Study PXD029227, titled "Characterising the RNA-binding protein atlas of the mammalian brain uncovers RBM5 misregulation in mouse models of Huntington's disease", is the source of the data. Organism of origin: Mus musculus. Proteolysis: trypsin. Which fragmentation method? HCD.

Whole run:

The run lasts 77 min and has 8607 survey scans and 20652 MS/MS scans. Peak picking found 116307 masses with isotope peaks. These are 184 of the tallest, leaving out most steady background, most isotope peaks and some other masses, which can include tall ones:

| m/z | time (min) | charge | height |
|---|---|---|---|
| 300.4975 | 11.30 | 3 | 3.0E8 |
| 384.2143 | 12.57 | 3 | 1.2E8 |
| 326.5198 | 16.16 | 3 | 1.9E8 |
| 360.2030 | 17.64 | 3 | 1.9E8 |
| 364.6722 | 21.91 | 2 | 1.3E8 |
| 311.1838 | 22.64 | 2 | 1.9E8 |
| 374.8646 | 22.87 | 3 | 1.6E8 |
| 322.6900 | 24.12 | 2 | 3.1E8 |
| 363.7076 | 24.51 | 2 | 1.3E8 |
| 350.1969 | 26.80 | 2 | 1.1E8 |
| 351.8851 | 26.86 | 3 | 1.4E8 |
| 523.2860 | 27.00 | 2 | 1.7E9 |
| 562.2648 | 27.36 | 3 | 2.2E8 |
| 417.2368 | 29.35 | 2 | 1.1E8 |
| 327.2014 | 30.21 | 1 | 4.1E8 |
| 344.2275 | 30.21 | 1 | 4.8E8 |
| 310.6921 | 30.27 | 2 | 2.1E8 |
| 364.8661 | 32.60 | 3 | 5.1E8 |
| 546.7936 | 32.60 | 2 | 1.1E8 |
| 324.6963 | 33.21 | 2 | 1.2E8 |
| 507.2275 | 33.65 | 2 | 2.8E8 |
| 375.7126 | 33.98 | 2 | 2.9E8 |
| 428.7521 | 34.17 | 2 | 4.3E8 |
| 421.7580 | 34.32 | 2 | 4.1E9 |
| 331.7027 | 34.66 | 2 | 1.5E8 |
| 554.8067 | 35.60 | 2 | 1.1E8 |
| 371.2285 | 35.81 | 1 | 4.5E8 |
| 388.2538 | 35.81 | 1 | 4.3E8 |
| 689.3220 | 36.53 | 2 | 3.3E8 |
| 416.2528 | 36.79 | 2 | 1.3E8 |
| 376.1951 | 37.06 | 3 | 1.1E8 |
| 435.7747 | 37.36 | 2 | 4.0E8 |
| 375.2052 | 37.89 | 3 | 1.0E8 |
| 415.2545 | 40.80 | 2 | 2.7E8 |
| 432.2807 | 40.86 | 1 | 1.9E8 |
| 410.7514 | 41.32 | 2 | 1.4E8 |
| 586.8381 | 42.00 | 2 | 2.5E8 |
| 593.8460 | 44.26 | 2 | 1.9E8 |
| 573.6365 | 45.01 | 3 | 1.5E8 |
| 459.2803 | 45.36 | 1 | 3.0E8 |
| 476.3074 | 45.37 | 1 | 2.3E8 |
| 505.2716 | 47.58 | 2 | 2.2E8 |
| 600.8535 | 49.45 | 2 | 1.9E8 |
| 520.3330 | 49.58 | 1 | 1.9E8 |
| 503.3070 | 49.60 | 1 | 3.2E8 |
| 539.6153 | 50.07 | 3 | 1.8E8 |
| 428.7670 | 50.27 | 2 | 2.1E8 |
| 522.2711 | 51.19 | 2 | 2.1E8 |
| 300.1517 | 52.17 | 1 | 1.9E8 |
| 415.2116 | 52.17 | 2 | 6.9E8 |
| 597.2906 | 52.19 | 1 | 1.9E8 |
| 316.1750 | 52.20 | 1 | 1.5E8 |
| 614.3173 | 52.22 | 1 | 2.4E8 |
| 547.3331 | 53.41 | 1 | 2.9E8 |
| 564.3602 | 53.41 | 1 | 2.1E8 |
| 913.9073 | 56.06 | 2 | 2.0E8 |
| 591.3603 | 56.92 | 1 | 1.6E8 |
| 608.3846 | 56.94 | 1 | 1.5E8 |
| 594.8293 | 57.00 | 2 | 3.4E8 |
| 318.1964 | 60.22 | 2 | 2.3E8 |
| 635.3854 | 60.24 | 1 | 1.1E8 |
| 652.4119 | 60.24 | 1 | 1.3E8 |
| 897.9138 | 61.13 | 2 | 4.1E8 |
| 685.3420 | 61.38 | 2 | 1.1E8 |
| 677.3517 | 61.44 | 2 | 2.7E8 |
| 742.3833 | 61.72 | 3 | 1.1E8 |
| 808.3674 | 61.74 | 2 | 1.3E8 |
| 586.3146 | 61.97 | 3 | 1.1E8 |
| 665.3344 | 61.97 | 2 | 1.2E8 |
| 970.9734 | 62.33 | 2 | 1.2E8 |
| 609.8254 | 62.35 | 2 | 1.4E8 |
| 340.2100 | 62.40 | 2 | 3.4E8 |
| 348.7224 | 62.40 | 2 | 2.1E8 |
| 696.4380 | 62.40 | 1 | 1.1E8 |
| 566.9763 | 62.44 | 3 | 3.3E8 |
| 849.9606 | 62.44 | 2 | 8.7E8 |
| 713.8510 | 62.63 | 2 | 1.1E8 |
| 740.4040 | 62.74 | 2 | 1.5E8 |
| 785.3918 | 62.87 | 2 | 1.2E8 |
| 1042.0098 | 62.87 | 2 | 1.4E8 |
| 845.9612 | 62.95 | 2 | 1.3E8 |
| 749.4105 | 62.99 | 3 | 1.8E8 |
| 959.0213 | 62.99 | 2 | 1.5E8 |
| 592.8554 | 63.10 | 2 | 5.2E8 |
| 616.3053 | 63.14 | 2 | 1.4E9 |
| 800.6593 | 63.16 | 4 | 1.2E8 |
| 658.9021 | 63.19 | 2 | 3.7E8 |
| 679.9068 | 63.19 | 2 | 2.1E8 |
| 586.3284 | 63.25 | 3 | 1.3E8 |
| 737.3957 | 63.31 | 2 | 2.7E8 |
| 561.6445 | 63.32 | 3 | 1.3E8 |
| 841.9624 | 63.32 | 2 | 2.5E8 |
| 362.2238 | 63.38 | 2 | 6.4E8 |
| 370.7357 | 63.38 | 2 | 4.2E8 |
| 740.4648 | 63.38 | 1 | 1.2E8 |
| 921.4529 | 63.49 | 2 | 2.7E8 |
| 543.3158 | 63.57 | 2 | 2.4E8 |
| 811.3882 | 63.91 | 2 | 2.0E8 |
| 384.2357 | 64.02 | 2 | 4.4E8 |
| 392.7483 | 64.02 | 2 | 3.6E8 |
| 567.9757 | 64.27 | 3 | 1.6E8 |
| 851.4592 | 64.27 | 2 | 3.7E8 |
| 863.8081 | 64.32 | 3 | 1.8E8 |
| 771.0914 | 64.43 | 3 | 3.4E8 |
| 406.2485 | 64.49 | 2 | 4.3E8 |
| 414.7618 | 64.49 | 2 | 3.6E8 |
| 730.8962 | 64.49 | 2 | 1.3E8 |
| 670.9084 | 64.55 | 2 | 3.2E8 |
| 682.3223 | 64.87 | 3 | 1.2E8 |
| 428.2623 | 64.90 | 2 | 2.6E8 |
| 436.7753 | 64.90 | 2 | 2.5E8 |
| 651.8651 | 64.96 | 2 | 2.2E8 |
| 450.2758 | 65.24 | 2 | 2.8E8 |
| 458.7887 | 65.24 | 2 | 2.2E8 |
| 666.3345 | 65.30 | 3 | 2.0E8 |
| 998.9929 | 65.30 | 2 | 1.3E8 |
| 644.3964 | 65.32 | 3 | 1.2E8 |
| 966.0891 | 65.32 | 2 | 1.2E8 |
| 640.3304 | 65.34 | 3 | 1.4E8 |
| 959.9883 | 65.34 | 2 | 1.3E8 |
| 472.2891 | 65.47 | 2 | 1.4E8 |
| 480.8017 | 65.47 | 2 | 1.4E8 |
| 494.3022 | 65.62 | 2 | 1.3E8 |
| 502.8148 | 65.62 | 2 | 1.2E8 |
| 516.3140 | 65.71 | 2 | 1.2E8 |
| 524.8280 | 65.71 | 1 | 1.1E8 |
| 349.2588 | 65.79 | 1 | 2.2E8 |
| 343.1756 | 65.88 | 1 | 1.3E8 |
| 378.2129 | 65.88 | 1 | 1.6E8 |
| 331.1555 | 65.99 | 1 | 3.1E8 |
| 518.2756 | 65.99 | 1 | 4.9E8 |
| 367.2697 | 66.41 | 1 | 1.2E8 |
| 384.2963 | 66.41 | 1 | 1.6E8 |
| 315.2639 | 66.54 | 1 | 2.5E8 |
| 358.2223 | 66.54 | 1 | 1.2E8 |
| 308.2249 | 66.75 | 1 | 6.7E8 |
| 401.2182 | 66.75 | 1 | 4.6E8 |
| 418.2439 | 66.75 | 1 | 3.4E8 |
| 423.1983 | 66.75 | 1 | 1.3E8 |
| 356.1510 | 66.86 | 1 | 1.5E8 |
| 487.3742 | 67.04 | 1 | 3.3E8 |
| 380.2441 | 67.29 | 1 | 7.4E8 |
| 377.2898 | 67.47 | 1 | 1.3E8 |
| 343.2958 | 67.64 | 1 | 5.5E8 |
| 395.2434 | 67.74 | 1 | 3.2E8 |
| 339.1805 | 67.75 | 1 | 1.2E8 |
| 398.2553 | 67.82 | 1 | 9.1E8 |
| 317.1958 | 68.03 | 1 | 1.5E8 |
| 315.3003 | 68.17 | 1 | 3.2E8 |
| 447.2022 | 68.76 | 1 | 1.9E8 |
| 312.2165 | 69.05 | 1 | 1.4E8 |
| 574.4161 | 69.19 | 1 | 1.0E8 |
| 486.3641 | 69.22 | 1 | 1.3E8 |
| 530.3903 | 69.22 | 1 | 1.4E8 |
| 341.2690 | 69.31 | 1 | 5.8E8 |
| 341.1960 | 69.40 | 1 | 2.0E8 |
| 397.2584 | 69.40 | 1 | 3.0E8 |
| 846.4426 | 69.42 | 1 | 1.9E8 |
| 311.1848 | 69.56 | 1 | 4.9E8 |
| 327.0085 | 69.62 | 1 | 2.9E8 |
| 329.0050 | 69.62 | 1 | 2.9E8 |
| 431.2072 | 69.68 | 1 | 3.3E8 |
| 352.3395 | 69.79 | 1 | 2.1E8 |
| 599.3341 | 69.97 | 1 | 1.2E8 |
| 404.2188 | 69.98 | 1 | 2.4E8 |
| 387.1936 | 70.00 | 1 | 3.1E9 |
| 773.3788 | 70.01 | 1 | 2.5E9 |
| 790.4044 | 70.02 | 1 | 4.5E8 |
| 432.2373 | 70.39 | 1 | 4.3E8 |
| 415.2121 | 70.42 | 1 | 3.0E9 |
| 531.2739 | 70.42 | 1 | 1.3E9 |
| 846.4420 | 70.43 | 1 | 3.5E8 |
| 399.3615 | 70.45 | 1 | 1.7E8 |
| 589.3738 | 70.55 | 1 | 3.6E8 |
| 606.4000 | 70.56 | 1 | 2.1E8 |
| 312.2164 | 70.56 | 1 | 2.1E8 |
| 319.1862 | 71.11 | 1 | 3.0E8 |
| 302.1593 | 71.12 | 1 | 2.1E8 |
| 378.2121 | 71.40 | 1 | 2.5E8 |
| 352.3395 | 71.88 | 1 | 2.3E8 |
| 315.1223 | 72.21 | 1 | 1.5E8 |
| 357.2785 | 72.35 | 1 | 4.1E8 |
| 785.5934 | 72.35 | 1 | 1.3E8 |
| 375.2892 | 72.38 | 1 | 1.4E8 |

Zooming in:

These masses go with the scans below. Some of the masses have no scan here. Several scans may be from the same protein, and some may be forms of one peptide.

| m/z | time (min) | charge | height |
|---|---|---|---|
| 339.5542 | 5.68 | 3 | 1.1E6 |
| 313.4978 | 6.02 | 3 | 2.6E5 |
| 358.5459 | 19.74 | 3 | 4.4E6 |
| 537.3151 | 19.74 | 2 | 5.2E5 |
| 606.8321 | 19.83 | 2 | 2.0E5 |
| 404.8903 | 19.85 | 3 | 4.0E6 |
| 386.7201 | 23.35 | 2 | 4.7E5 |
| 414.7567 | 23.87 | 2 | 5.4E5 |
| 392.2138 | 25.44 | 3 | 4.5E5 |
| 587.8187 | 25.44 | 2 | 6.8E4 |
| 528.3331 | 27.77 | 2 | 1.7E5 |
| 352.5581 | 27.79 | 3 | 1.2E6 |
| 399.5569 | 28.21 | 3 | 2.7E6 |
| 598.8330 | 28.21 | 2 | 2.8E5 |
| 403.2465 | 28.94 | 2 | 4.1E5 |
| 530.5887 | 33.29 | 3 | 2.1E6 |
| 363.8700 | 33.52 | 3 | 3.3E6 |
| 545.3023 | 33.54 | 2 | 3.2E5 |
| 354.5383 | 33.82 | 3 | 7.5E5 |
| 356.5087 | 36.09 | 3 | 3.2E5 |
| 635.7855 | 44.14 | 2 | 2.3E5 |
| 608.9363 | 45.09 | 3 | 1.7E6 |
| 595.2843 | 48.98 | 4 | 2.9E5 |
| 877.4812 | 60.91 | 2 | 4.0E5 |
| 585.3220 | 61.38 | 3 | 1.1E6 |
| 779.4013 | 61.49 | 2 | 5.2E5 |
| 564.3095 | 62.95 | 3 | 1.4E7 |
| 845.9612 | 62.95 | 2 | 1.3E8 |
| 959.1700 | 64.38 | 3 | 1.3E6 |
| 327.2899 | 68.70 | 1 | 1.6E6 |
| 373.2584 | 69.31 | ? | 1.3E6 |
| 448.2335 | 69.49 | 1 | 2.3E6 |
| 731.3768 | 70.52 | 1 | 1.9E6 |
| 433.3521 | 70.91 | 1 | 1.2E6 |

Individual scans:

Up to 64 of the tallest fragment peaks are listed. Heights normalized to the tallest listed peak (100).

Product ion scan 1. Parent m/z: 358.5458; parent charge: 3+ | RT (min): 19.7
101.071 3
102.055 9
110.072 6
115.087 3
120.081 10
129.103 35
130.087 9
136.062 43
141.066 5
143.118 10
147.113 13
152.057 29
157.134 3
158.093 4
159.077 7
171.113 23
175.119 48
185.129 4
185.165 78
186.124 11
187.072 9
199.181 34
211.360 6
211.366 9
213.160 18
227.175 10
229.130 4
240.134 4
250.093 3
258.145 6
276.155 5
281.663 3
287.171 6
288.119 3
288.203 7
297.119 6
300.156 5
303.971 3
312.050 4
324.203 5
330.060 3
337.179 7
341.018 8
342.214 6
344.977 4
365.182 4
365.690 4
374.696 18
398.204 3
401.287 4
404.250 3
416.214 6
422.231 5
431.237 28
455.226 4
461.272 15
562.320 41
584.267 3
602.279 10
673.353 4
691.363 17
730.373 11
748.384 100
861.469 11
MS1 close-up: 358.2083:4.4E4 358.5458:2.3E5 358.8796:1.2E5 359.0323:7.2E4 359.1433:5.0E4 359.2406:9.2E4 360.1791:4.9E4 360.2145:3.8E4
Best hit: VLLGETGKEK
Reliability: 99%
Protein: Small ribosomal subunit protein uS17 (Rps11, P62281)
Identified fragments: 748.384: y7; 185.165: a2; 562.320: y5; 129.103: y1-H2O; 199.181: int. LL-CO; 431.237: y8++; 171.113: int. LG; 213.160: b2; 374.696: y7++; 691.363: y6; 461.272: y4; 147.113: y1; 730.373: y7-H2O; 861.469: y8; 186.124: int. GK; 143.118: int. LG-CO; 227.175: int. LL; 130.087: y1-NH3; 187.072: int. GE; 102.055: imm. E; 337.179: y6-H2O++; 159.077: int. TG; 416.214: int. ETGK; 287.171: int. TGK; 258.145: y2-H2O; 276.155: y2; 141.066: int. TG-H2O; 300.156: int. LGE; 422.231: y8-H2O++; 673.353: y6-H2O; 365.690: y7-H2O++; 281.663: y5++; 404.250: y3; 288.119: int. GET

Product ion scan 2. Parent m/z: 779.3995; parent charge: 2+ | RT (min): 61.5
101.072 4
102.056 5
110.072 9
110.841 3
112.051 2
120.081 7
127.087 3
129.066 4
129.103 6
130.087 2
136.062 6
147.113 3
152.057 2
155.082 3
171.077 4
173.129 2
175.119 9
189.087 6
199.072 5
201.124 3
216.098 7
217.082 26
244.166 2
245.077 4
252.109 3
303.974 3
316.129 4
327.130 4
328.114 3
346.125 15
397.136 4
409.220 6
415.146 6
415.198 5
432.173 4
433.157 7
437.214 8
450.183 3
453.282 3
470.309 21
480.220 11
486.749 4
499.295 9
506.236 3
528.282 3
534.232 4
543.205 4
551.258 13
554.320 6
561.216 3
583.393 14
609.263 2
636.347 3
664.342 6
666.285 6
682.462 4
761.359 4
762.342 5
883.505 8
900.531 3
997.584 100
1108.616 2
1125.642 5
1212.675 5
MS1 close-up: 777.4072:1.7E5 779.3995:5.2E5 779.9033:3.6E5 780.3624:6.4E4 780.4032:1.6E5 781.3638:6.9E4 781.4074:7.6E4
Best hit: TDESQPW[Dioxidation]VLPVVR
Reliability: 90%
Protein: Aspartate aminotransferase, cytoplasmic (Got1, P05201)
Identified fragments: 997.584: y8; 217.082: b2; 470.309: y4; 346.125: b3; 583.393: y5; 175.119: y1; 499.295: y8++; 883.505: y7-NH3; 433.157: b4; 216.098: int. SQ; 415.146: b4-H2O; 189.087: a2; 415.198: int. PW[Dioxidation]V; 199.072: b2-H2O; 1125.642: y9; 102.056: imm. E; 1212.675: y10; 101.072: imm. Q; 682.462: y6; 245.077: int. DE; 316.129: int. PW[Dioxidation]; 543.205: b5-H2O; 528.282: int. PW[Dioxidation]VL; 900.531: y7; 561.216: b5; 453.282: y4-NH3; 328.114: b3-H2O; 1108.616: y9-NH3

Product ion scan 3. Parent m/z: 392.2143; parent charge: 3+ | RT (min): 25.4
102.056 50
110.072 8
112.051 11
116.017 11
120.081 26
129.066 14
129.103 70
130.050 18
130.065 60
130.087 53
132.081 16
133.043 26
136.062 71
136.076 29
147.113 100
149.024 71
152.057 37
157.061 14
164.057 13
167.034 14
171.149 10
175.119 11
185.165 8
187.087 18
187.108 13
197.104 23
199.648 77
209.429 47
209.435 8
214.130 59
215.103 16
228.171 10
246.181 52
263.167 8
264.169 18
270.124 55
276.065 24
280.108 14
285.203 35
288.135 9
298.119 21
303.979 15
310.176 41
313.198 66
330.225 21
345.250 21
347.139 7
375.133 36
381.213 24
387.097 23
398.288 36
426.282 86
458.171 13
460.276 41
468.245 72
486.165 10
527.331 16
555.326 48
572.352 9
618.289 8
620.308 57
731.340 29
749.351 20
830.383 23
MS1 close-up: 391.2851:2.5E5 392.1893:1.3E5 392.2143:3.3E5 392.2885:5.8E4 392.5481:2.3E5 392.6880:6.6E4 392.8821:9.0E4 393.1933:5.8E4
Best hit: GRVIEC[Carbamidomethyl]DVVK
Reliability: 99%
Protein: RNA-binding protein 14 (Rbm14, Q8C2Q3)
Identified fragments: 147.113: y1; 426.282: b4; 129.103: y1-H2O; 313.198: b3; 214.130: b2; 620.308: y5; 130.087: y1-NH3; 246.181: y2; 102.056: imm. E; 555.326: b5; 460.276: y4; 398.288: a4; 375.133: int. C[Carbamidomethyl]DV; 285.203: a3; 731.340: y6-H2O; 133.043: imm. C(cam); 830.383: b7; 197.104: b2-NH3; 345.250: y3; 749.351: y6; 527.331: a5; 228.171: y2-H2O

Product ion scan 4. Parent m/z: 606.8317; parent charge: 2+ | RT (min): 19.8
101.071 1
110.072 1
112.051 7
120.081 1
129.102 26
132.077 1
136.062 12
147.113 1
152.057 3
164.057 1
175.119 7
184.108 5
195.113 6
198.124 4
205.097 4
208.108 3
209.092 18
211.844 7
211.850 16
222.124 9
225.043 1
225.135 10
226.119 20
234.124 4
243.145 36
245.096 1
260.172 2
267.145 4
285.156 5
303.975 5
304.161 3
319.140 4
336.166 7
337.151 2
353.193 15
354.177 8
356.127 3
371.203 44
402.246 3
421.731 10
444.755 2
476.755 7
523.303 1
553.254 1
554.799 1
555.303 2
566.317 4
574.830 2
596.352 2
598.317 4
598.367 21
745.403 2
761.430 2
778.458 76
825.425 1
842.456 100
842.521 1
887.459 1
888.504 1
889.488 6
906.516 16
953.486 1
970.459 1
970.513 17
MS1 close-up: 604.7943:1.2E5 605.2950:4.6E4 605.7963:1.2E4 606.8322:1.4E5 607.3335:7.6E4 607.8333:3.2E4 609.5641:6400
Best hit: NKQPM[Oxidation]PVNIR
Reliability: 99%
Protein: Chromatin target of PRMT1 protein (Chtop, Q9CY57)
Identified fragments: 842.456: y7; 778.458: y7-CH4SO; 371.203: b3; 243.145: b2; 598.367: y5; 226.119: b2-NH3; 970.513: y8; 906.516: y8-CH4SO; 353.193: b3-H2O; 421.731: y7++; 225.135: b2-H2O; 354.177: b3-NH3; 175.119: y1; 598.317: precursor-NH3++; 402.246: y3; 745.403: y6; 574.830: precursor-CH4SO++; 101.071: imm. Q; 245.096: int. PM[Oxidation]; 953.486: y8-NH3; 825.425: y7-NH3

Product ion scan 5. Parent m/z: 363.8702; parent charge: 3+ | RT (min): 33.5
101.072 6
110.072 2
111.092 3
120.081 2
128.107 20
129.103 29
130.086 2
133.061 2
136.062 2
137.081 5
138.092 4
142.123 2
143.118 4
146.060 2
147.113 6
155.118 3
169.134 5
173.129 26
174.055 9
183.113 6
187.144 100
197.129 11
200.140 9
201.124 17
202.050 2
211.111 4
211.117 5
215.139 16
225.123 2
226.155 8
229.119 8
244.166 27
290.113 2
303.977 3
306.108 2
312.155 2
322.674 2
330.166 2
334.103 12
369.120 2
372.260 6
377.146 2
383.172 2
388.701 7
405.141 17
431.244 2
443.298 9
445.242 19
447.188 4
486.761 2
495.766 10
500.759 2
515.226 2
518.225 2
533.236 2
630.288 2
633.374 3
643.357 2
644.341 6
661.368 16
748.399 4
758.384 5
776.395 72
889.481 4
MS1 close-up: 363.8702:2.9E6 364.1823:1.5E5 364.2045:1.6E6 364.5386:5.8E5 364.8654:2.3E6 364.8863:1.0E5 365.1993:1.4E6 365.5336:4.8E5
Best hit: VTLDW[Dioxidation]AKPK
Reliability: 90%
Protein: Nucleolin (Ncl, P09405)
Identified fragments: 187.144: int. TL-CO; 776.395: y6; 129.103: y1-H2O; 244.166: y2; 173.129: a2; 445.242: y7++; 201.124: b2; 405.141: int. DW[Dioxidation]A; 215.139: int. TL; 661.368: y5; 334.103: int. DW[Dioxidation]; 197.129: int. TL-H2O; 495.766: y8++; 200.140: int. AK; 443.298: y4; 229.119: int. LD; 226.155: y2-H2O; 388.701: y6++; 372.260: y3; 644.341: y5-NH3; 147.113: y1; 183.113: b2-H2O; 758.384: y6-H2O; 447.188: int. LDW[Dioxidation]; 889.481: y7; 130.086: y1-NH3; 533.236: int. DW[Dioxidation]AK; 486.761: y8-H2O++; 290.113: int. W[Dioxidation]A; 322.674: y5-NH3++; 518.225: int. LDW[Dioxidation]A; 330.166: int. TLD; 306.108: int. DW[Dioxidation]-CO; 312.155: int. TLD-H2O

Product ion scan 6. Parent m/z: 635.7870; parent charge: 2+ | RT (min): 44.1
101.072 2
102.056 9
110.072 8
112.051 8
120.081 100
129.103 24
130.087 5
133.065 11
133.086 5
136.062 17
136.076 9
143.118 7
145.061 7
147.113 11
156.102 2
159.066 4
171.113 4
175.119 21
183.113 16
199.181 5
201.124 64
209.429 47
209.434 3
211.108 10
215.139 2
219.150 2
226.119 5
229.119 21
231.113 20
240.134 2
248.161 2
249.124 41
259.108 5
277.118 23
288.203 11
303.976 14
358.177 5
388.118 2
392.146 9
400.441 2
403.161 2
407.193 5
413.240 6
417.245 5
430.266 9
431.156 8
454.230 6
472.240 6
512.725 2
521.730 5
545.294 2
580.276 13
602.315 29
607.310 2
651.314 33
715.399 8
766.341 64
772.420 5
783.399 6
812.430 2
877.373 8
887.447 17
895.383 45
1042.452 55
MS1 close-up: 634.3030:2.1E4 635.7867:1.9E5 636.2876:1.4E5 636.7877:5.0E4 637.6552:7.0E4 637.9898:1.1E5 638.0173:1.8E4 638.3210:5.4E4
Best hit: EVFEDAM[Dioxidation]EIR
Reliability: 90%
Protein: Nucleolin (Ncl, P09405)
Identified fragments: 120.081: imm. F; 766.341: y6; 201.124: a2; 1042.452: y8; 895.383: y7; 249.124: int. FE-CO; 651.314: y5; 277.118: int. FE; 175.119: y1; 229.119: b2; 580.276: y4; 288.203: y2; 211.108: b2-H2O; 102.056: a1; 392.146: int. FED; 877.373: y7-H2O; 358.177: b3-H2O; 259.108: int. FE-H2O; 417.245: y3; 521.730: y8++; 512.725: y8-H2O++

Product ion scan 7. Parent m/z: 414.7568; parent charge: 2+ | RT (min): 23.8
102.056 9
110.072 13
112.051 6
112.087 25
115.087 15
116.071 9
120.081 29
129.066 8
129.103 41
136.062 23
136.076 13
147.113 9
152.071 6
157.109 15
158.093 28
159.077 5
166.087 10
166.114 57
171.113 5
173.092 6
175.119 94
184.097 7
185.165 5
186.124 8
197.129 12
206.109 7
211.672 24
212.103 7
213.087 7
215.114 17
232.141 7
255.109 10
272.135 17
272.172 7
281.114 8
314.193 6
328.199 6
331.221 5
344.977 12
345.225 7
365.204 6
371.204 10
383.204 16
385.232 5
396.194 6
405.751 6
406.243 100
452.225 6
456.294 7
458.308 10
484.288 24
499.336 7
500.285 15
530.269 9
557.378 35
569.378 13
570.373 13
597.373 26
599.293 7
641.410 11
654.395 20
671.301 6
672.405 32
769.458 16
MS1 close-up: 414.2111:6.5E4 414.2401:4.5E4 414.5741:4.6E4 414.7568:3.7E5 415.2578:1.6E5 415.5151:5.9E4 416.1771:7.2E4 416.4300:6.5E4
Best hit: RDVLLGR
Reliability: 99%
Protein: Zinc finger CCCH type containing 7B (Zc3h7b, F8VPP8)
Identified fragments: 406.243: precursor-NH3++; 175.119: y1; 557.378: y5; 672.405: y6; 158.093: y1-NH3; 597.373: b5; 112.087: imm. R-NH3; 484.288: b4; 654.395: b6; 272.135: b2; 215.114: y2-NH3; 157.109: y1-H2O; 569.378: a5; 255.109: b2-NH3; 371.204: b3; 458.308: y4; 232.141: y2; 345.225: y3; 456.294: a4; 328.199: y3-NH3; 405.751: precursor-H2O++; 171.113: int. LG

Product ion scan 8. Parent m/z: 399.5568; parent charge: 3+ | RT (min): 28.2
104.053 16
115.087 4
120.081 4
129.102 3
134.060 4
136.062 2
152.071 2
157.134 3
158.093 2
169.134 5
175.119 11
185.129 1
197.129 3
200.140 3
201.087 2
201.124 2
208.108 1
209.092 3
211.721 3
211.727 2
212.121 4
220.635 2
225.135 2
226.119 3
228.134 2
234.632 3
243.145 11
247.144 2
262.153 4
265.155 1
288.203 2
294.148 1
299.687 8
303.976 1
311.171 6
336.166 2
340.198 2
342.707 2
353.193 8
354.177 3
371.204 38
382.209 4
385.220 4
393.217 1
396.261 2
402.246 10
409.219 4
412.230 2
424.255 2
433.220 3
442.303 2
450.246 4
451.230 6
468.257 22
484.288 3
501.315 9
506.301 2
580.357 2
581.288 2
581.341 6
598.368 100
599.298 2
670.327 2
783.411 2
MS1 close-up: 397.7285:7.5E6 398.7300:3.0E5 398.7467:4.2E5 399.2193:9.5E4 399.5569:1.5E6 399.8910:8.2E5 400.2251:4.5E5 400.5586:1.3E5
Relative to scan 4, this peptide measures about 16.00 Da lighter. The peaks in common include scan 4's b2, b3, y1, y3 and y5.
Best hit: NKQPMPVNIR
Reliability: 99%
Protein: Chromatin target of PRMT1 protein (Chtop, Q9CY57)
Identified fragments: 598.368: y5; 371.204: b3; 468.257: b4; 104.053: imm. M; 243.145: b2; 175.119: y1; 402.246: y3; 501.315: y4; 299.687: y5++; 353.193: b3-H2O; 451.230: b4-NH3; 311.171: int. PVN; 581.341: y5-NH3; 169.134: int. PV-CO; 385.220: y3-NH3; 450.246: b4-H2O; 484.288: y4-NH3; 226.119: b2-NH3; 234.632: b4++; 197.129: int. PV; 354.177: b3-NH3; 200.140: int. NI-CO; 228.134: int. NI; 599.298: b5; 288.203: y2; 158.093: y1-NH3; 581.288: b5-H2O; 225.135: b2-H2O; 424.255: int. PVNI

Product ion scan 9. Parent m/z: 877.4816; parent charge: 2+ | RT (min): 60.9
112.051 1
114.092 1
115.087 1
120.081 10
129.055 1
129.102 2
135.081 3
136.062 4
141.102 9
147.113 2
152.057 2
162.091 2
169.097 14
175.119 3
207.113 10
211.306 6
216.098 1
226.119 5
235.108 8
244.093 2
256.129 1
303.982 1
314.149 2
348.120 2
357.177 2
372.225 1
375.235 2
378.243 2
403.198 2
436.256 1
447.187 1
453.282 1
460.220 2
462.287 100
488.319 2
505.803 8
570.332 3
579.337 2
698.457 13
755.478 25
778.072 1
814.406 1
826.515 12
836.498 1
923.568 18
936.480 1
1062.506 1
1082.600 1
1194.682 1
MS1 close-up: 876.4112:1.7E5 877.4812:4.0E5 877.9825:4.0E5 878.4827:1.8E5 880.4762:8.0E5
Best hit: W[Dioxidation]EVLIGSTHILTPQK
Reliability: 40%
Protein: Syntaxin-binding protein 1 (Stxbp1, O08599), if the peptide is right
Identified fragments: 129.102: y1-H2O; 348.120: b2; 147.113: y1; 447.187: b3; 836.498: y7; 372.225: y3; 1194.682: y11

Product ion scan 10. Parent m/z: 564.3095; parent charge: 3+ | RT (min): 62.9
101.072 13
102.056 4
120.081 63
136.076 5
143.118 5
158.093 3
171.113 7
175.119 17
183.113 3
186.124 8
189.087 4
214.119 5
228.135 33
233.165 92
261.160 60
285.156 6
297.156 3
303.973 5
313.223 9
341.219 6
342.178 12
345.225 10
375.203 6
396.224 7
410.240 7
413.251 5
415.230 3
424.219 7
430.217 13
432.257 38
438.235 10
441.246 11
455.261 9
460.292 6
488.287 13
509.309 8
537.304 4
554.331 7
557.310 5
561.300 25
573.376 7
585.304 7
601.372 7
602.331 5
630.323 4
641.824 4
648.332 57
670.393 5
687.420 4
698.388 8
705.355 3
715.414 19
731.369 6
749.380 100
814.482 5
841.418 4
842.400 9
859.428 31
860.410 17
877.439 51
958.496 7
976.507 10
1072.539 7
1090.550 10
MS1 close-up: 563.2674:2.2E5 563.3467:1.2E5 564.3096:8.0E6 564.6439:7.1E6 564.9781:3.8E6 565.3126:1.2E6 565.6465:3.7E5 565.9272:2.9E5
Best hit: LFIGGLNVQTSESGLR
Reliability: 99%
Protein: Heterogeneous nuclear ribonucleoprotein A0 (Hnrnpa0, Q9CX86)
Identified fragments: 749.380: y7; 233.165: a2; 120.081: imm. F; 261.160: b2; 648.332: y6; 877.439: y8; 432.257: y4; 228.135: int. LN; 859.428: y8-H2O; 561.300: y5; 715.414: b7; 175.119: y1; 860.410: y8-NH3; 430.217: y8-H2O++; 101.072: imm. Q; 488.287: b5; 342.178: int. NVQ; 976.507: y9; 1090.550: y10; 345.225: y3; 455.261: int. LNVQ; 186.124: int. NV-CO; 698.388: b7-NH3; 958.496: y9-H2O; 1072.539: y10-H2O; 601.372: b6; 573.376: a6; 171.113: int. IG; 341.219: int. IGGL; 460.292: a5; 375.203: int. FIGG; 731.369: y7-H2O; 285.156: int. GLN; 214.119: int. NV; 814.482: b8; 143.118: int. IG-CO; 413.251: b4-H2O; 630.323: y6-H2O; 687.420: a7; 189.087: int. TS; 102.056: imm. E; 158.093: y1-NH3; 415.230: y4-NH3

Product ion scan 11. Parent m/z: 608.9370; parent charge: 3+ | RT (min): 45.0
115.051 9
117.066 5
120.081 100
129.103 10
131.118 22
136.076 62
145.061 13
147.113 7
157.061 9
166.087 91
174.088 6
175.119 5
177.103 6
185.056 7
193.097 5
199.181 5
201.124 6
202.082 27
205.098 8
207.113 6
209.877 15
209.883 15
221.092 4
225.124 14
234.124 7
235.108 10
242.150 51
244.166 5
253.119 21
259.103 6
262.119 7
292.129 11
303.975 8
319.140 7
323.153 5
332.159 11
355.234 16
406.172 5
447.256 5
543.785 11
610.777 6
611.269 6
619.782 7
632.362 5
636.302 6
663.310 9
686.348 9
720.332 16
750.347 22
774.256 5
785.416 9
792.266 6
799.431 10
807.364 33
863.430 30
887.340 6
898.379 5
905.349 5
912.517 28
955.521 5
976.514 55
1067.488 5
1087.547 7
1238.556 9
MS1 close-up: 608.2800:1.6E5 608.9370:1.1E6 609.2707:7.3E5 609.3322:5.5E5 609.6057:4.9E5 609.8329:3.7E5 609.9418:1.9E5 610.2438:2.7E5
Best hit: SNSGPYR[Dimethyl]GGYGGGYGGGSF
Reliability: 35%
Protein: Heterogeneous nuclear ribonucleoprotein A0 (Hnrnpa0, Q9CX86), if the peptide is right
Identified fragments: 120.081: imm. F; 166.087: y1; 136.076: imm. Y; 202.082: b2; 253.119: y2; 292.129: y3-H2O; 235.108: y2-H2O; 1238.556: b13; 619.782: b13++; 185.056: b2-NH3; 259.103: int. NSG; 611.269: b13-NH3++; 174.088: a2; 610.777: b13-H2O++; 406.172: y5-H2O; 1067.488: b10

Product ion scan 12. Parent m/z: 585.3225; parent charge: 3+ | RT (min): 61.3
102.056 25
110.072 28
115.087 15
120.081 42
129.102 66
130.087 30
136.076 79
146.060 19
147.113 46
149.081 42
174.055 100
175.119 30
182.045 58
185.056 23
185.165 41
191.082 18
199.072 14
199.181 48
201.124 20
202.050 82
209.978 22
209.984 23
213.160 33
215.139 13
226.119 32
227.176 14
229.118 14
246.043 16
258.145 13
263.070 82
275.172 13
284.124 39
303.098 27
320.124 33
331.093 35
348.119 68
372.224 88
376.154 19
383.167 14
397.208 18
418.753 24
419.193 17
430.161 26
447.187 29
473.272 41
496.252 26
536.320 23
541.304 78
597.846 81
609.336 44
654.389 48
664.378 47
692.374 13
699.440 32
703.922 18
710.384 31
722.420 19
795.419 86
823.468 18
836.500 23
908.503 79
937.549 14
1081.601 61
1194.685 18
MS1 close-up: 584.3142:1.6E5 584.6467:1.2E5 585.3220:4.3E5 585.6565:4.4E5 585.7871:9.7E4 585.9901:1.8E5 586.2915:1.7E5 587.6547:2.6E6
Best hit: W[Dioxidation]EVLIGSTHILTPQK
Reliability: 90%
Protein: Syntaxin-binding protein 1 (Stxbp1, O08599)
Identified fragments: 372.224: y3; 795.419: b14-H2O++; 597.846: y11++; 541.304: y10++; 348.119: b2; 129.102: y1-H2O; 1081.601: y10; 654.389: y12++; 147.113: y1; 473.272: y4; 320.124: a2; 699.440: y6; 130.087: y1-NH3; 447.187: b3; 110.072: imm. H; 102.056: imm. E; 418.753: y7++; 836.500: y7; 1194.685: y11; 703.922: y13++; 191.082: a1; 419.193: a3; 383.167: int. GSTH; 937.549: y8; 258.145: y2-NH3; 275.172: y2

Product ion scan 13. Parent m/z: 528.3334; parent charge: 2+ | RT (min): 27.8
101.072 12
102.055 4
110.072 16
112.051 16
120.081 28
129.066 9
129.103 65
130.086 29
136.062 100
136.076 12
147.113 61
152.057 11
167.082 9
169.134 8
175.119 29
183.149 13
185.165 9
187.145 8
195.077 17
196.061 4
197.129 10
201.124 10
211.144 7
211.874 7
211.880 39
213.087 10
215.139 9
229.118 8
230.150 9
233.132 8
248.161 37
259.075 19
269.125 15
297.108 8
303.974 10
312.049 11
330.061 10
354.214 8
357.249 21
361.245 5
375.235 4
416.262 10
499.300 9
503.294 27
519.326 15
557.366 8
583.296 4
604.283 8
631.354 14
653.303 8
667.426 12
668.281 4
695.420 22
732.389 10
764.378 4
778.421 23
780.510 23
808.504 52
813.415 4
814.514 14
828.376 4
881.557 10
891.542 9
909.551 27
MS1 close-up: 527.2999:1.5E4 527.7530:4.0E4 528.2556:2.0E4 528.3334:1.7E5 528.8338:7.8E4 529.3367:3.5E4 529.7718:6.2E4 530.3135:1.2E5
Best hit: GALTRPVLTK
Reliability: 99%
Protein: Chromatin target of PRMT1 protein (Chtop, Q9CY57)
Identified fragments: 129.103: y1-H2O; 147.113: y1; 808.504: b8; 248.161: y2; 130.086: y1-NH3; 909.551: b9; 780.510: a8; 695.420: b7; 519.326: precursor-H2O++; 814.514: y7; 101.072: a2; 667.426: a7; 881.557: a9; 499.300: b5; 129.066: b2; 891.542: b9-H2O; 230.150: y2-H2O; 557.366: y5; 361.245: y3

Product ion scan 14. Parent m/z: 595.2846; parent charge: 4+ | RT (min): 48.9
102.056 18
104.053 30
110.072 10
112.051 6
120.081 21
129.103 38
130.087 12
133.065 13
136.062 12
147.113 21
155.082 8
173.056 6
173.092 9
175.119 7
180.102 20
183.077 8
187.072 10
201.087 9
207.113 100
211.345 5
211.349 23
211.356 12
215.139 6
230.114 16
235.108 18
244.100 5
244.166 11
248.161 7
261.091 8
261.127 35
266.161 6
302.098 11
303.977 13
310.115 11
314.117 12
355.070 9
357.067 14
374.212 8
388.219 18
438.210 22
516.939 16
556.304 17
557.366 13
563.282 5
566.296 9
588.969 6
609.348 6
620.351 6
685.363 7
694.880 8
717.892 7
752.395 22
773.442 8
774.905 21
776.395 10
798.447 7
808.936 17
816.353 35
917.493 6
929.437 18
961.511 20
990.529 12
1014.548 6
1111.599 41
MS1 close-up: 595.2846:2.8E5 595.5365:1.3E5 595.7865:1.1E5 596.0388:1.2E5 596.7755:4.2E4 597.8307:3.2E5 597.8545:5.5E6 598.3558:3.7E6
Best hit: EAMEDGEIDGNKVTLDW[Dioxidation]AKPK
Reliability: 35%
Protein: Nucleolin (Ncl, P09405), if the peptide is right
Identified fragments: 129.103: y1-H2O; 104.053: imm. M; 752.395: y13++; 147.113: y1; 102.056: a1; 808.936: y14++; 990.529: y8; 314.117: b3-H2O; 130.087: y1-NH3; 244.166: y2; 302.098: int. EDG; 776.395: y6; 173.092: a2; 201.087: b2; 694.880: y12++; 183.077: b2-H2O; 609.348: y10++

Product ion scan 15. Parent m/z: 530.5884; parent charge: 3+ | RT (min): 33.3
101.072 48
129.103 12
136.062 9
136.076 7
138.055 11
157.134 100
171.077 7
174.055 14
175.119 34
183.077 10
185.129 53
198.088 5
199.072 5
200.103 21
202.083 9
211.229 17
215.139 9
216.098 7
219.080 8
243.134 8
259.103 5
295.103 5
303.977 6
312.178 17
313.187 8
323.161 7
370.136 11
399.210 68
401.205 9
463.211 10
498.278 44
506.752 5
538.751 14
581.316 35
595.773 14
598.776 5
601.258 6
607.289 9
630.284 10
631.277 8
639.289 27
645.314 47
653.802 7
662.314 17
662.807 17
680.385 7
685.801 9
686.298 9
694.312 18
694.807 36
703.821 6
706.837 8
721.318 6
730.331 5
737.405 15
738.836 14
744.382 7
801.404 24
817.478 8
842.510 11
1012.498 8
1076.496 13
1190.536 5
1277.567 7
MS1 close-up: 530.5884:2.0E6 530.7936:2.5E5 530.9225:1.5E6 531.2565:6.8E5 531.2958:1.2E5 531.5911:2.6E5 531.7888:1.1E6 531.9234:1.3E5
Best hit: LAQSNGW[Dioxidation]GVM[Oxidation]VSHR
Reliability: 90%
Protein: Alpha-enolase (Eno1, P17182) (or a close relative)
Identified fragments: 157.134: a2; 399.210: y3; 185.129: b2; 101.072: imm. Q; 645.314: y5; 498.278: y4; 694.807: y12-NH3++; 581.316: y5-CH4SO; 175.119: y1; 639.289: y11++; 801.404: y7; 200.103: int. AQ; 694.312: y12-H2O++; 312.178: y2; 737.405: y7-CH4SO; 538.751: y9++; 738.836: y13++; 595.773: y10++; 1076.496: y9; 630.284: y11-H2O++; 401.205: y7++; 607.289: y11-CH4SO++; 202.083: int. SN; 313.187: b3; 1012.498: y9-CH4SO; 706.837: y13-CH4SO++; 216.098: int. QS; 323.161: y5++; 1277.567: y11; 680.385: y6-CH4SO; 744.382: y6; 198.088: int. QS-H2O; 506.752: y9-CH4SO++; 259.103: int. SNG; 1190.536: y10

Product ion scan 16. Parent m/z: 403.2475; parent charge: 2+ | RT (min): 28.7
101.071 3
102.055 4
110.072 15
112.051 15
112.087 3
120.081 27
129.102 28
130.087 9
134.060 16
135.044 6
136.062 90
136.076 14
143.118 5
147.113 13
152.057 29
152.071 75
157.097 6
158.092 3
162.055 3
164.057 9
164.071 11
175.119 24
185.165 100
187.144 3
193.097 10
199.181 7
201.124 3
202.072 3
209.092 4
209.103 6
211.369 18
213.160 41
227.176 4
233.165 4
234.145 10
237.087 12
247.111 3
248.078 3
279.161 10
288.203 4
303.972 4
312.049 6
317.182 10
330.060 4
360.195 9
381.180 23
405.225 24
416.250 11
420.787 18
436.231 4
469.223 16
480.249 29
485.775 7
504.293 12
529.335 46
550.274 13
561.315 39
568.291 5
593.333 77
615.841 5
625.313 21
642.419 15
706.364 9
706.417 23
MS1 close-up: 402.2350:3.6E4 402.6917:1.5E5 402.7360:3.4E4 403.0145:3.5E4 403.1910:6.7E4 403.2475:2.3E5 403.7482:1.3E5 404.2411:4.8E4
Best hit: VLLVM[Oxidation]SK
Reliability: 99%
Protein: Zinc finger CCCH type containing 7B (Zc3h7b, F8VPP8)
Identified fragments: 185.165: a2; 593.333: y5; 529.335: y5-CH4SO; 213.160: b2; 480.249: y4; 129.102: y1-H2O; 381.180: y3; 706.417: y6; 642.419: y6-CH4SO; 147.113: y1; 416.250: y4-CH4SO; 317.182: y3-CH4SO; 234.145: y2; 360.195: int. LVM[Oxidation]; 130.087: y1-NH3

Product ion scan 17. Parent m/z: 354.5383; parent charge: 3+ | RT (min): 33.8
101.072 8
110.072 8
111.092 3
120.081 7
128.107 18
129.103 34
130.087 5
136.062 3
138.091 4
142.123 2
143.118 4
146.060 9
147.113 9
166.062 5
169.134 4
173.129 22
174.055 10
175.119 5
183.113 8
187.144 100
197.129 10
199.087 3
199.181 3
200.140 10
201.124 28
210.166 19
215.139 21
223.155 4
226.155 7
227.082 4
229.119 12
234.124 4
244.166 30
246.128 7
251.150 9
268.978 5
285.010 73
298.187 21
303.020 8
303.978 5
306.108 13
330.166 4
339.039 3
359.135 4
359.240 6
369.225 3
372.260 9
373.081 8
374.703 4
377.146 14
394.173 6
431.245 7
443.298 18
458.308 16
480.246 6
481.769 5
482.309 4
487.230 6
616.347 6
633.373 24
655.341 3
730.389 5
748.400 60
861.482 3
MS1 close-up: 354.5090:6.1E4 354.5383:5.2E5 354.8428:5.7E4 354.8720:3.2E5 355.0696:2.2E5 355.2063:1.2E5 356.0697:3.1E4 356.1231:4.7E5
Relative to scan 5, the neutral mass is about 28.00 Da lighter. Shared peaks include scan 5's b2, y1, y2, y3 and y4. Shifted by that mass, divided by the ion's charge: scan 5's y5 to 633.373, y6 to 748.400, y6++ to 374.703, y7 to 861.482, y7++ to 431.245.
Best hit: VTLDW[Trp->Kynurenin]AKPK
Reliability: 90%
Protein: Nucleolin (Ncl, P09405)
Identified fragments: 748.400: y6; 129.103: y1-H2O; 244.166: y2; 201.124: b2; 633.373: y5; 173.129: a2; 443.298: y4; 377.146: int. DW[Trp->Kynurenin]A; 147.113: y1; 372.260: y3; 183.113: b2-H2O; 226.155: y2-H2O; 431.245: y7++; 616.347: y5-NH3; 130.087: y1-NH3; 730.389: y6-H2O; 481.769: y8++; 374.703: y6++; 330.166: int. TLD; 861.482: y7

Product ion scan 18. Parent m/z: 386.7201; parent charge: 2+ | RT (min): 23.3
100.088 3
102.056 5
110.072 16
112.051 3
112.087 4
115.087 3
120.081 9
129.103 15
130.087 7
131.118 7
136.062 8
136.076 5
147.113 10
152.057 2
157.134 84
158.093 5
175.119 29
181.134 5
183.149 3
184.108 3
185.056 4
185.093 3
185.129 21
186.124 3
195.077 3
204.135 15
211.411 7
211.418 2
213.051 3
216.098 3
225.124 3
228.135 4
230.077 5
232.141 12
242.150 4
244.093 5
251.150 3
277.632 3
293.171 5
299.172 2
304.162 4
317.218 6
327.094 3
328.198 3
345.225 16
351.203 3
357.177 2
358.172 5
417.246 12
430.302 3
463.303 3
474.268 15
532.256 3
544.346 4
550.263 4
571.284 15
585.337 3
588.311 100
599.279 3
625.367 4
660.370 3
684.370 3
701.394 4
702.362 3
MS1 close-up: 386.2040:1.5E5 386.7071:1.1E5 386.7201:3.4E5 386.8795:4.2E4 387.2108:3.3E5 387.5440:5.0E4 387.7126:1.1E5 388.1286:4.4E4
Best hit: ALNELGR
Reliability: 99%
Protein: Zinc finger CCCH type containing 7B (Zc3h7b, F8VPP8)
Identified fragments: 588.311: y5; 157.134: a2; 175.119: y1; 185.129: b2; 345.225: y3; 474.268: y4; 571.284: y5-NH3; 232.141: y2; 244.093: int. NE; 102.056: imm. E; 158.093: y1-NH3; 701.394: y6; 228.135: int. LN; 112.087: imm. R-NH3; 351.203: y6++; 684.370: y6-NH3; 328.198: y3-NH3; 216.098: int. NE-CO; 357.177: int. LNE; 299.172: b3

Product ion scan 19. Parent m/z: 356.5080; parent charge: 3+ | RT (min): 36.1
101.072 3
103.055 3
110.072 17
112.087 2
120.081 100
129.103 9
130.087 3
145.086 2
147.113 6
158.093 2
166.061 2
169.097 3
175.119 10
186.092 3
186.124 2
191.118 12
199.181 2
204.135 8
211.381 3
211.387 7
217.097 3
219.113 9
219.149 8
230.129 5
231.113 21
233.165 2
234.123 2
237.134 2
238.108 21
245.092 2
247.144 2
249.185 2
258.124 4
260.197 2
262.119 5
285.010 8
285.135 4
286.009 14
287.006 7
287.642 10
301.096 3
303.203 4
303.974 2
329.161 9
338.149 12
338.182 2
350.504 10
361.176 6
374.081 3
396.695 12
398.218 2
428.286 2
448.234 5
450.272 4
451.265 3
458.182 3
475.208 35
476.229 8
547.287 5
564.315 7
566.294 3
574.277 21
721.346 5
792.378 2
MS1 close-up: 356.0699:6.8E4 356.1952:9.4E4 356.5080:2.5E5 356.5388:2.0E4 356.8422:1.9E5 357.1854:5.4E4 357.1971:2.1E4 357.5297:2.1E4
Best hit: QFAFVHM[Dioxidation]R
Reliability: 90%
Protein: RNA-binding protein 14 (Rbm14, Q8C2Q3)
Identified fragments: 120.081: imm. F; 475.208: y3; 238.108: y3++; 574.277: y4; 110.072: imm. H; 191.118: int. FA-CO; 396.695: y6++; 338.149: y2; 175.119: y1; 287.642: y4++; 350.504: precursor-H2O+++; 329.161: b3-H2O; 219.113: int. FA; 219.149: int. FV-CO; 476.229: b4-H2O; 361.176: y5++; 721.346: y5; 258.124: b2-H2O; 101.072: a1; 301.096: int. HM[Dioxidation]; 458.182: y3-NH3; 247.144: int. FV; 792.378: y6; 112.087: imm. R-NH3; 158.093: y1-NH3; 237.134: int. VH

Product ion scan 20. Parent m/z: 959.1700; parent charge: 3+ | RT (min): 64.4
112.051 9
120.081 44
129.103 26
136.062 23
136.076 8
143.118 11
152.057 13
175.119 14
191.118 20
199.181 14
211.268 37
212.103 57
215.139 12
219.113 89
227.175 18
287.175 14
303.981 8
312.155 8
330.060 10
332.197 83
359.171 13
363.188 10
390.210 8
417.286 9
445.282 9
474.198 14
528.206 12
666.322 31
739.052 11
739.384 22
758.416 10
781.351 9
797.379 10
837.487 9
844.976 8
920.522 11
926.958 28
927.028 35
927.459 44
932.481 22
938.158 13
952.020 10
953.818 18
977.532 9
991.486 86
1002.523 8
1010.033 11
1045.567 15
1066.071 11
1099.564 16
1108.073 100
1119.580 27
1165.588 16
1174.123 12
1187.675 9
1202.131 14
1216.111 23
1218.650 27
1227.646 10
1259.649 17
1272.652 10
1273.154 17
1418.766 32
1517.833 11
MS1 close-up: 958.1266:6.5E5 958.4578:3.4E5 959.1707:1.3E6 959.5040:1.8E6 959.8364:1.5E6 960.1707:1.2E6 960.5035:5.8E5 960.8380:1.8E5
Best hit: FAILTDPNSNDGLVTVVKPIDFETNR
Reliability: 99%
Protein: Cadherin-2 (Cdh2, P15116)
Identified fragments: 1108.073: y20++; 219.113: b2; 991.486: y8; 332.197: b3; 212.103: int. PN; 120.081: imm. F; 1418.766: y12; 666.322: y5; 1119.580: y9; 1218.650: y10; 1216.111: y22++; 191.118: a2; 227.175: int. IL; 1273.154: y23++ M+1; 1099.564: y20-NH3++; 1165.588: y21++; 199.181: int. IL-CO; 175.119: y1; 215.139: int. LT; 528.206: int. PNSND; 1517.833: y13; 1272.652: y23++; 758.416: b7; 417.286: a4; 445.282: b4; 781.351: y6; 1002.523: y18++; 390.210: y3

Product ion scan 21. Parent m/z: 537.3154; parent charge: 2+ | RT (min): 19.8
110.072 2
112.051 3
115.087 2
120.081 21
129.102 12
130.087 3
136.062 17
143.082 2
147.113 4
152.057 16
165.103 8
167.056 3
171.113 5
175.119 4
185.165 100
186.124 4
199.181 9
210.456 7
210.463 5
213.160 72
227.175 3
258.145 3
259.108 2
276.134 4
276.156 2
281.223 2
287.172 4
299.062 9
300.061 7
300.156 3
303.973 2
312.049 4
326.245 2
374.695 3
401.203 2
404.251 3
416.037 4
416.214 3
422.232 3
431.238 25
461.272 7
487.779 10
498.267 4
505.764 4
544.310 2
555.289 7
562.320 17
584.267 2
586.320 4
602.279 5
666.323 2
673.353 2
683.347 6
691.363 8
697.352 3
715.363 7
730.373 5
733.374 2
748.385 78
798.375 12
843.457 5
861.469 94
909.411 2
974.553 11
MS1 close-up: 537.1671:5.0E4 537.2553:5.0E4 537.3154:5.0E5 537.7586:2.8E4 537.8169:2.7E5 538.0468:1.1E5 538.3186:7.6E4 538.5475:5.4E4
The same neutral mass as scan 1, at another charge and at about the same time. Shared peaks include scan 1's y3, y4, y5, y6, y7, y7++, y8 and y8++.
Best hit: VLLGETGKEK
Reliability: 99%
Protein: Small ribosomal subunit protein uS17 (Rps11, P62281)
Identified fragments: 185.165: a2; 861.469: y8; 748.385: y7; 213.160: b2; 431.238: y8++; 562.320: y5; 129.102: y1-H2O; 974.553: y9; 487.779: y9++; 199.181: int. LL-CO; 691.363: y6; 461.272: y4; 171.113: int. LG; 843.457: y8-H2O; 730.373: y7-H2O; 186.124: int. GK; 287.172: int. TGK; 147.113: y1; 227.175: int. LL; 258.145: y2-H2O; 300.156: int. LGE; 422.232: y8-H2O++; 374.695: y7++; 416.214: int. ETGK; 130.087: y1-NH3; 404.251: y3; 276.156: y2; 326.245: b3; 401.203: int. LGET; 673.353: y6-H2O; 544.310: y5-H2O

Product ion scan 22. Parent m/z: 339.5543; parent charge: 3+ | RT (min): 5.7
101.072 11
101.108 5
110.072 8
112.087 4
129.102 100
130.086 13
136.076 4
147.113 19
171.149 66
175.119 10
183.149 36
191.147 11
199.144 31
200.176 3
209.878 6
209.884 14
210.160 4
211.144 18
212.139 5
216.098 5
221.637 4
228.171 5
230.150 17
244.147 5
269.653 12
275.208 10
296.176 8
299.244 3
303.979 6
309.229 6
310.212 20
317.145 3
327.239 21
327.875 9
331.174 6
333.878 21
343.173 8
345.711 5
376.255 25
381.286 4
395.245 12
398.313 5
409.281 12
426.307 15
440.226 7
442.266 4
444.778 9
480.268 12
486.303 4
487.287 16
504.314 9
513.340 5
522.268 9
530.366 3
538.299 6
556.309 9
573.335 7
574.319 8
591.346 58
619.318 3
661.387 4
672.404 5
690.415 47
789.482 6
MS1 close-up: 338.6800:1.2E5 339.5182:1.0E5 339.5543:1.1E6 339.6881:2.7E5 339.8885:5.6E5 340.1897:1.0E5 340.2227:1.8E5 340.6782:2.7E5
Best hit: KVVVSQTKK
Reliability: 99%
Protein: Nucleolin (Ncl, P09405)
Identified fragments: 129.102: y1-H2O; 171.149: int. VV-CO; 591.346: y5; 690.415: y6; 199.144: int. VV; 376.255: y3; 327.239: b3; 333.878: precursor-NH3+++; 310.212: b3-NH3; 147.113: y1; 211.144: b2-NH3; 230.150: int. TK; 487.287: y4-NH3; 426.307: b4; 130.086: y1-NH3; 409.281: b4-NH3; 395.245: y7++; 101.072: imm. Q; 275.208: y2; 504.314: y4; 444.778: y8++; 574.319: y5-NH3; 296.176: y5++; 573.335: y5-H2O; 789.482: y7; 309.229: b3-H2O; 672.404: y6-H2O; 101.108: a1; 244.147: y4-NH3++; 398.313: a4; 216.098: int. SQ; 345.711: y6++; 513.340: b5; 228.171: b2; 212.139: int. TK-H2O; 486.303: y4-H2O; 210.160: b2-H2O; 200.176: a2; 299.244: a3; 317.145: int. SQT

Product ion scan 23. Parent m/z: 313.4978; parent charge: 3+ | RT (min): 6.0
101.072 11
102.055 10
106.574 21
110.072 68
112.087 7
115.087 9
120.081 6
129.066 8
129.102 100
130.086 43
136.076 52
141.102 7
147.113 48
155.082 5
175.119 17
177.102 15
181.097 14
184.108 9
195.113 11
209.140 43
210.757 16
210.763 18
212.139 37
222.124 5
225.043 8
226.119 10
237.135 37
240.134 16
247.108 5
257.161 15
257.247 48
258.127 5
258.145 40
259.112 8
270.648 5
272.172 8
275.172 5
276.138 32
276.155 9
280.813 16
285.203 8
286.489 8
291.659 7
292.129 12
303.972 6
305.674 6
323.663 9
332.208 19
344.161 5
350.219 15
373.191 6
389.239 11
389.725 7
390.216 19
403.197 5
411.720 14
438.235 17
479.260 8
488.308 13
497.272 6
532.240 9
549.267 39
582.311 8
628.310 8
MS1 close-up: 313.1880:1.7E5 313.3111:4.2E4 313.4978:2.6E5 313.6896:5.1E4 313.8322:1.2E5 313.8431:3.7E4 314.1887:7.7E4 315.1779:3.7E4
Best hit: KM[Oxidation]PQYQK
Reliability: 99%
Protein: Syntaxin-binding protein 1 (Stxbp1, O08599) (or a close relative)
Identified fragments: 129.102: y1-H2O; 136.076: imm. Y; 147.113: y1; 130.086: y1-NH3; 258.145: y2-NH3; 549.267: y4-NH3; 212.139: b2-CH4SO; 276.138: b2; 438.235: y3; 257.161: y2-H2O; 101.072: imm. Q; 323.663: y5-NH3++; 259.112: b2-NH3; 373.191: b3; 275.172: y2; 258.127: b2-H2O

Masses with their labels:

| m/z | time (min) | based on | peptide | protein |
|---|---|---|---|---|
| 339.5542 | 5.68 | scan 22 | KVVVSQTKK | Ncl |
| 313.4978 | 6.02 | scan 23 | KM[Oxidation]PQYQK | Stxbp1 (or a close relative) |
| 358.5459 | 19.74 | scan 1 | VLLGETGKEK | Rps11 |
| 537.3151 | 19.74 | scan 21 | VLLGETGKEK | Rps11 |
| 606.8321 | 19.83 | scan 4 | NKQPM[Oxidation]PVNIR | Chtop |
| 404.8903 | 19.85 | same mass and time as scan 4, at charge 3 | NKQPM[Oxidation]PVNIR | Chtop |
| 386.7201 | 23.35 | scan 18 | ALNELGR | Zc3h7b |
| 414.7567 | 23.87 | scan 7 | RDVLLGR | Zc3h7b |
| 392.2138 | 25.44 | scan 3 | GRVIEC[Carbamidomethyl]DVVK | Rbm14 |
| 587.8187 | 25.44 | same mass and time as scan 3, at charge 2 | GRVIEC[Carbamidomethyl]DVVK | Rbm14 |
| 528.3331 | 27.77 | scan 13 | GALTRPVLTK | Chtop |
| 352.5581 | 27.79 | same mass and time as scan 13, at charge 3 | GALTRPVLTK | Chtop |
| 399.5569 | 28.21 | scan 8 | NKQPMPVNIR | Chtop |
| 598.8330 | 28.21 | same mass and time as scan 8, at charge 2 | NKQPMPVNIR | Chtop |
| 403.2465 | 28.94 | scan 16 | VLLVM[Oxidation]SK | Zc3h7b |
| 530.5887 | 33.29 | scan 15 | LAQSNGW[Dioxidation]GVM[Oxidation]VSHR | Eno1 (or a close relative) |
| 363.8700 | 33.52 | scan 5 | VTLDW[Dioxidation]AKPK | Ncl |
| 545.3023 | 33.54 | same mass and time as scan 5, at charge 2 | VTLDW[Dioxidation]AKPK | Ncl |
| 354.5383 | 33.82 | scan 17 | VTLDW[Trp->Kynurenin]AKPK | Ncl |
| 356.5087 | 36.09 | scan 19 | QFAFVHM[Dioxidation]R | Rbm14 |
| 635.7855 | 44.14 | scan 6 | EVFEDAM[Dioxidation]EIR | Ncl |
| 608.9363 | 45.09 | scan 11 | SNSGPYR[Dimethyl]GGYGGGYGGGSF (only a guess) | Hnrnpa0, if the peptide is right |
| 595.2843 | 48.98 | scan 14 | EAMEDGEIDGNKVTLDW[Dioxidation]AKPK (only a guess) | Ncl, if the peptide is right |
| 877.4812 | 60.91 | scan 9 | W[Dioxidation]EVLIGSTHILTPQK (only a guess) | Stxbp1, if the peptide is right |
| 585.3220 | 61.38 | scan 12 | W[Dioxidation]EVLIGSTHILTPQK | Stxbp1 |
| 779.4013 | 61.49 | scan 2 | TDESQPW[Dioxidation]VLPVVR | Got1 |
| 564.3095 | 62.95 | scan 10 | LFIGGLNVQTSESGLR | Hnrnpa0 |
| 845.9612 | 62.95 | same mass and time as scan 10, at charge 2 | LFIGGLNVQTSESGLR | Hnrnpa0 |
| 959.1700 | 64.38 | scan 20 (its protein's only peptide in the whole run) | FAILTDPNSNDGLVTVVKPIDFETNR | Cdh2 (rests on one peptide) |
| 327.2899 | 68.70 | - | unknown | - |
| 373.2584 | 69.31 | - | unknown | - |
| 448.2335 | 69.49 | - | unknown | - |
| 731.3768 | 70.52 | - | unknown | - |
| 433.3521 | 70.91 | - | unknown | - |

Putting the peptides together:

- Scans 3 and 19: 2 peptides of RNA-binding protein 14 (Rbm14, Q8C2Q3). These scans cover residues 36-43 and 103-112 of its 669 residues.
- Scans 4, 8 and 13: 2 peptides of Chromatin target of PRMT1 protein (Chtop, Q9CY57). These scans cover residues 29-38 and 205-214 of its 249 residues.
- Scans 5, 6, 17 and 22: 3 peptides of Nucleolin (Ncl, P09405). These scans cover residues 63-71, 413-422 and 637-645 of its 707 residues. Scan 14 may belong here too.
- Scans 7, 16 and 18: 3 peptides of Zinc finger CCCH type containing 7B (Zc3h7b, F8VPP8). These scans cover residues 125-131, 452-458 and 731-737 of its 982 residues.
- Scans 12 and 23: 2 peptides of Syntaxin-binding protein 1 (Stxbp1, O08599). These scans cover residues 333-339 and 563-577 of its 594 residues. 1 of the peptides could also come from a close relative. Scan 9 may belong here too.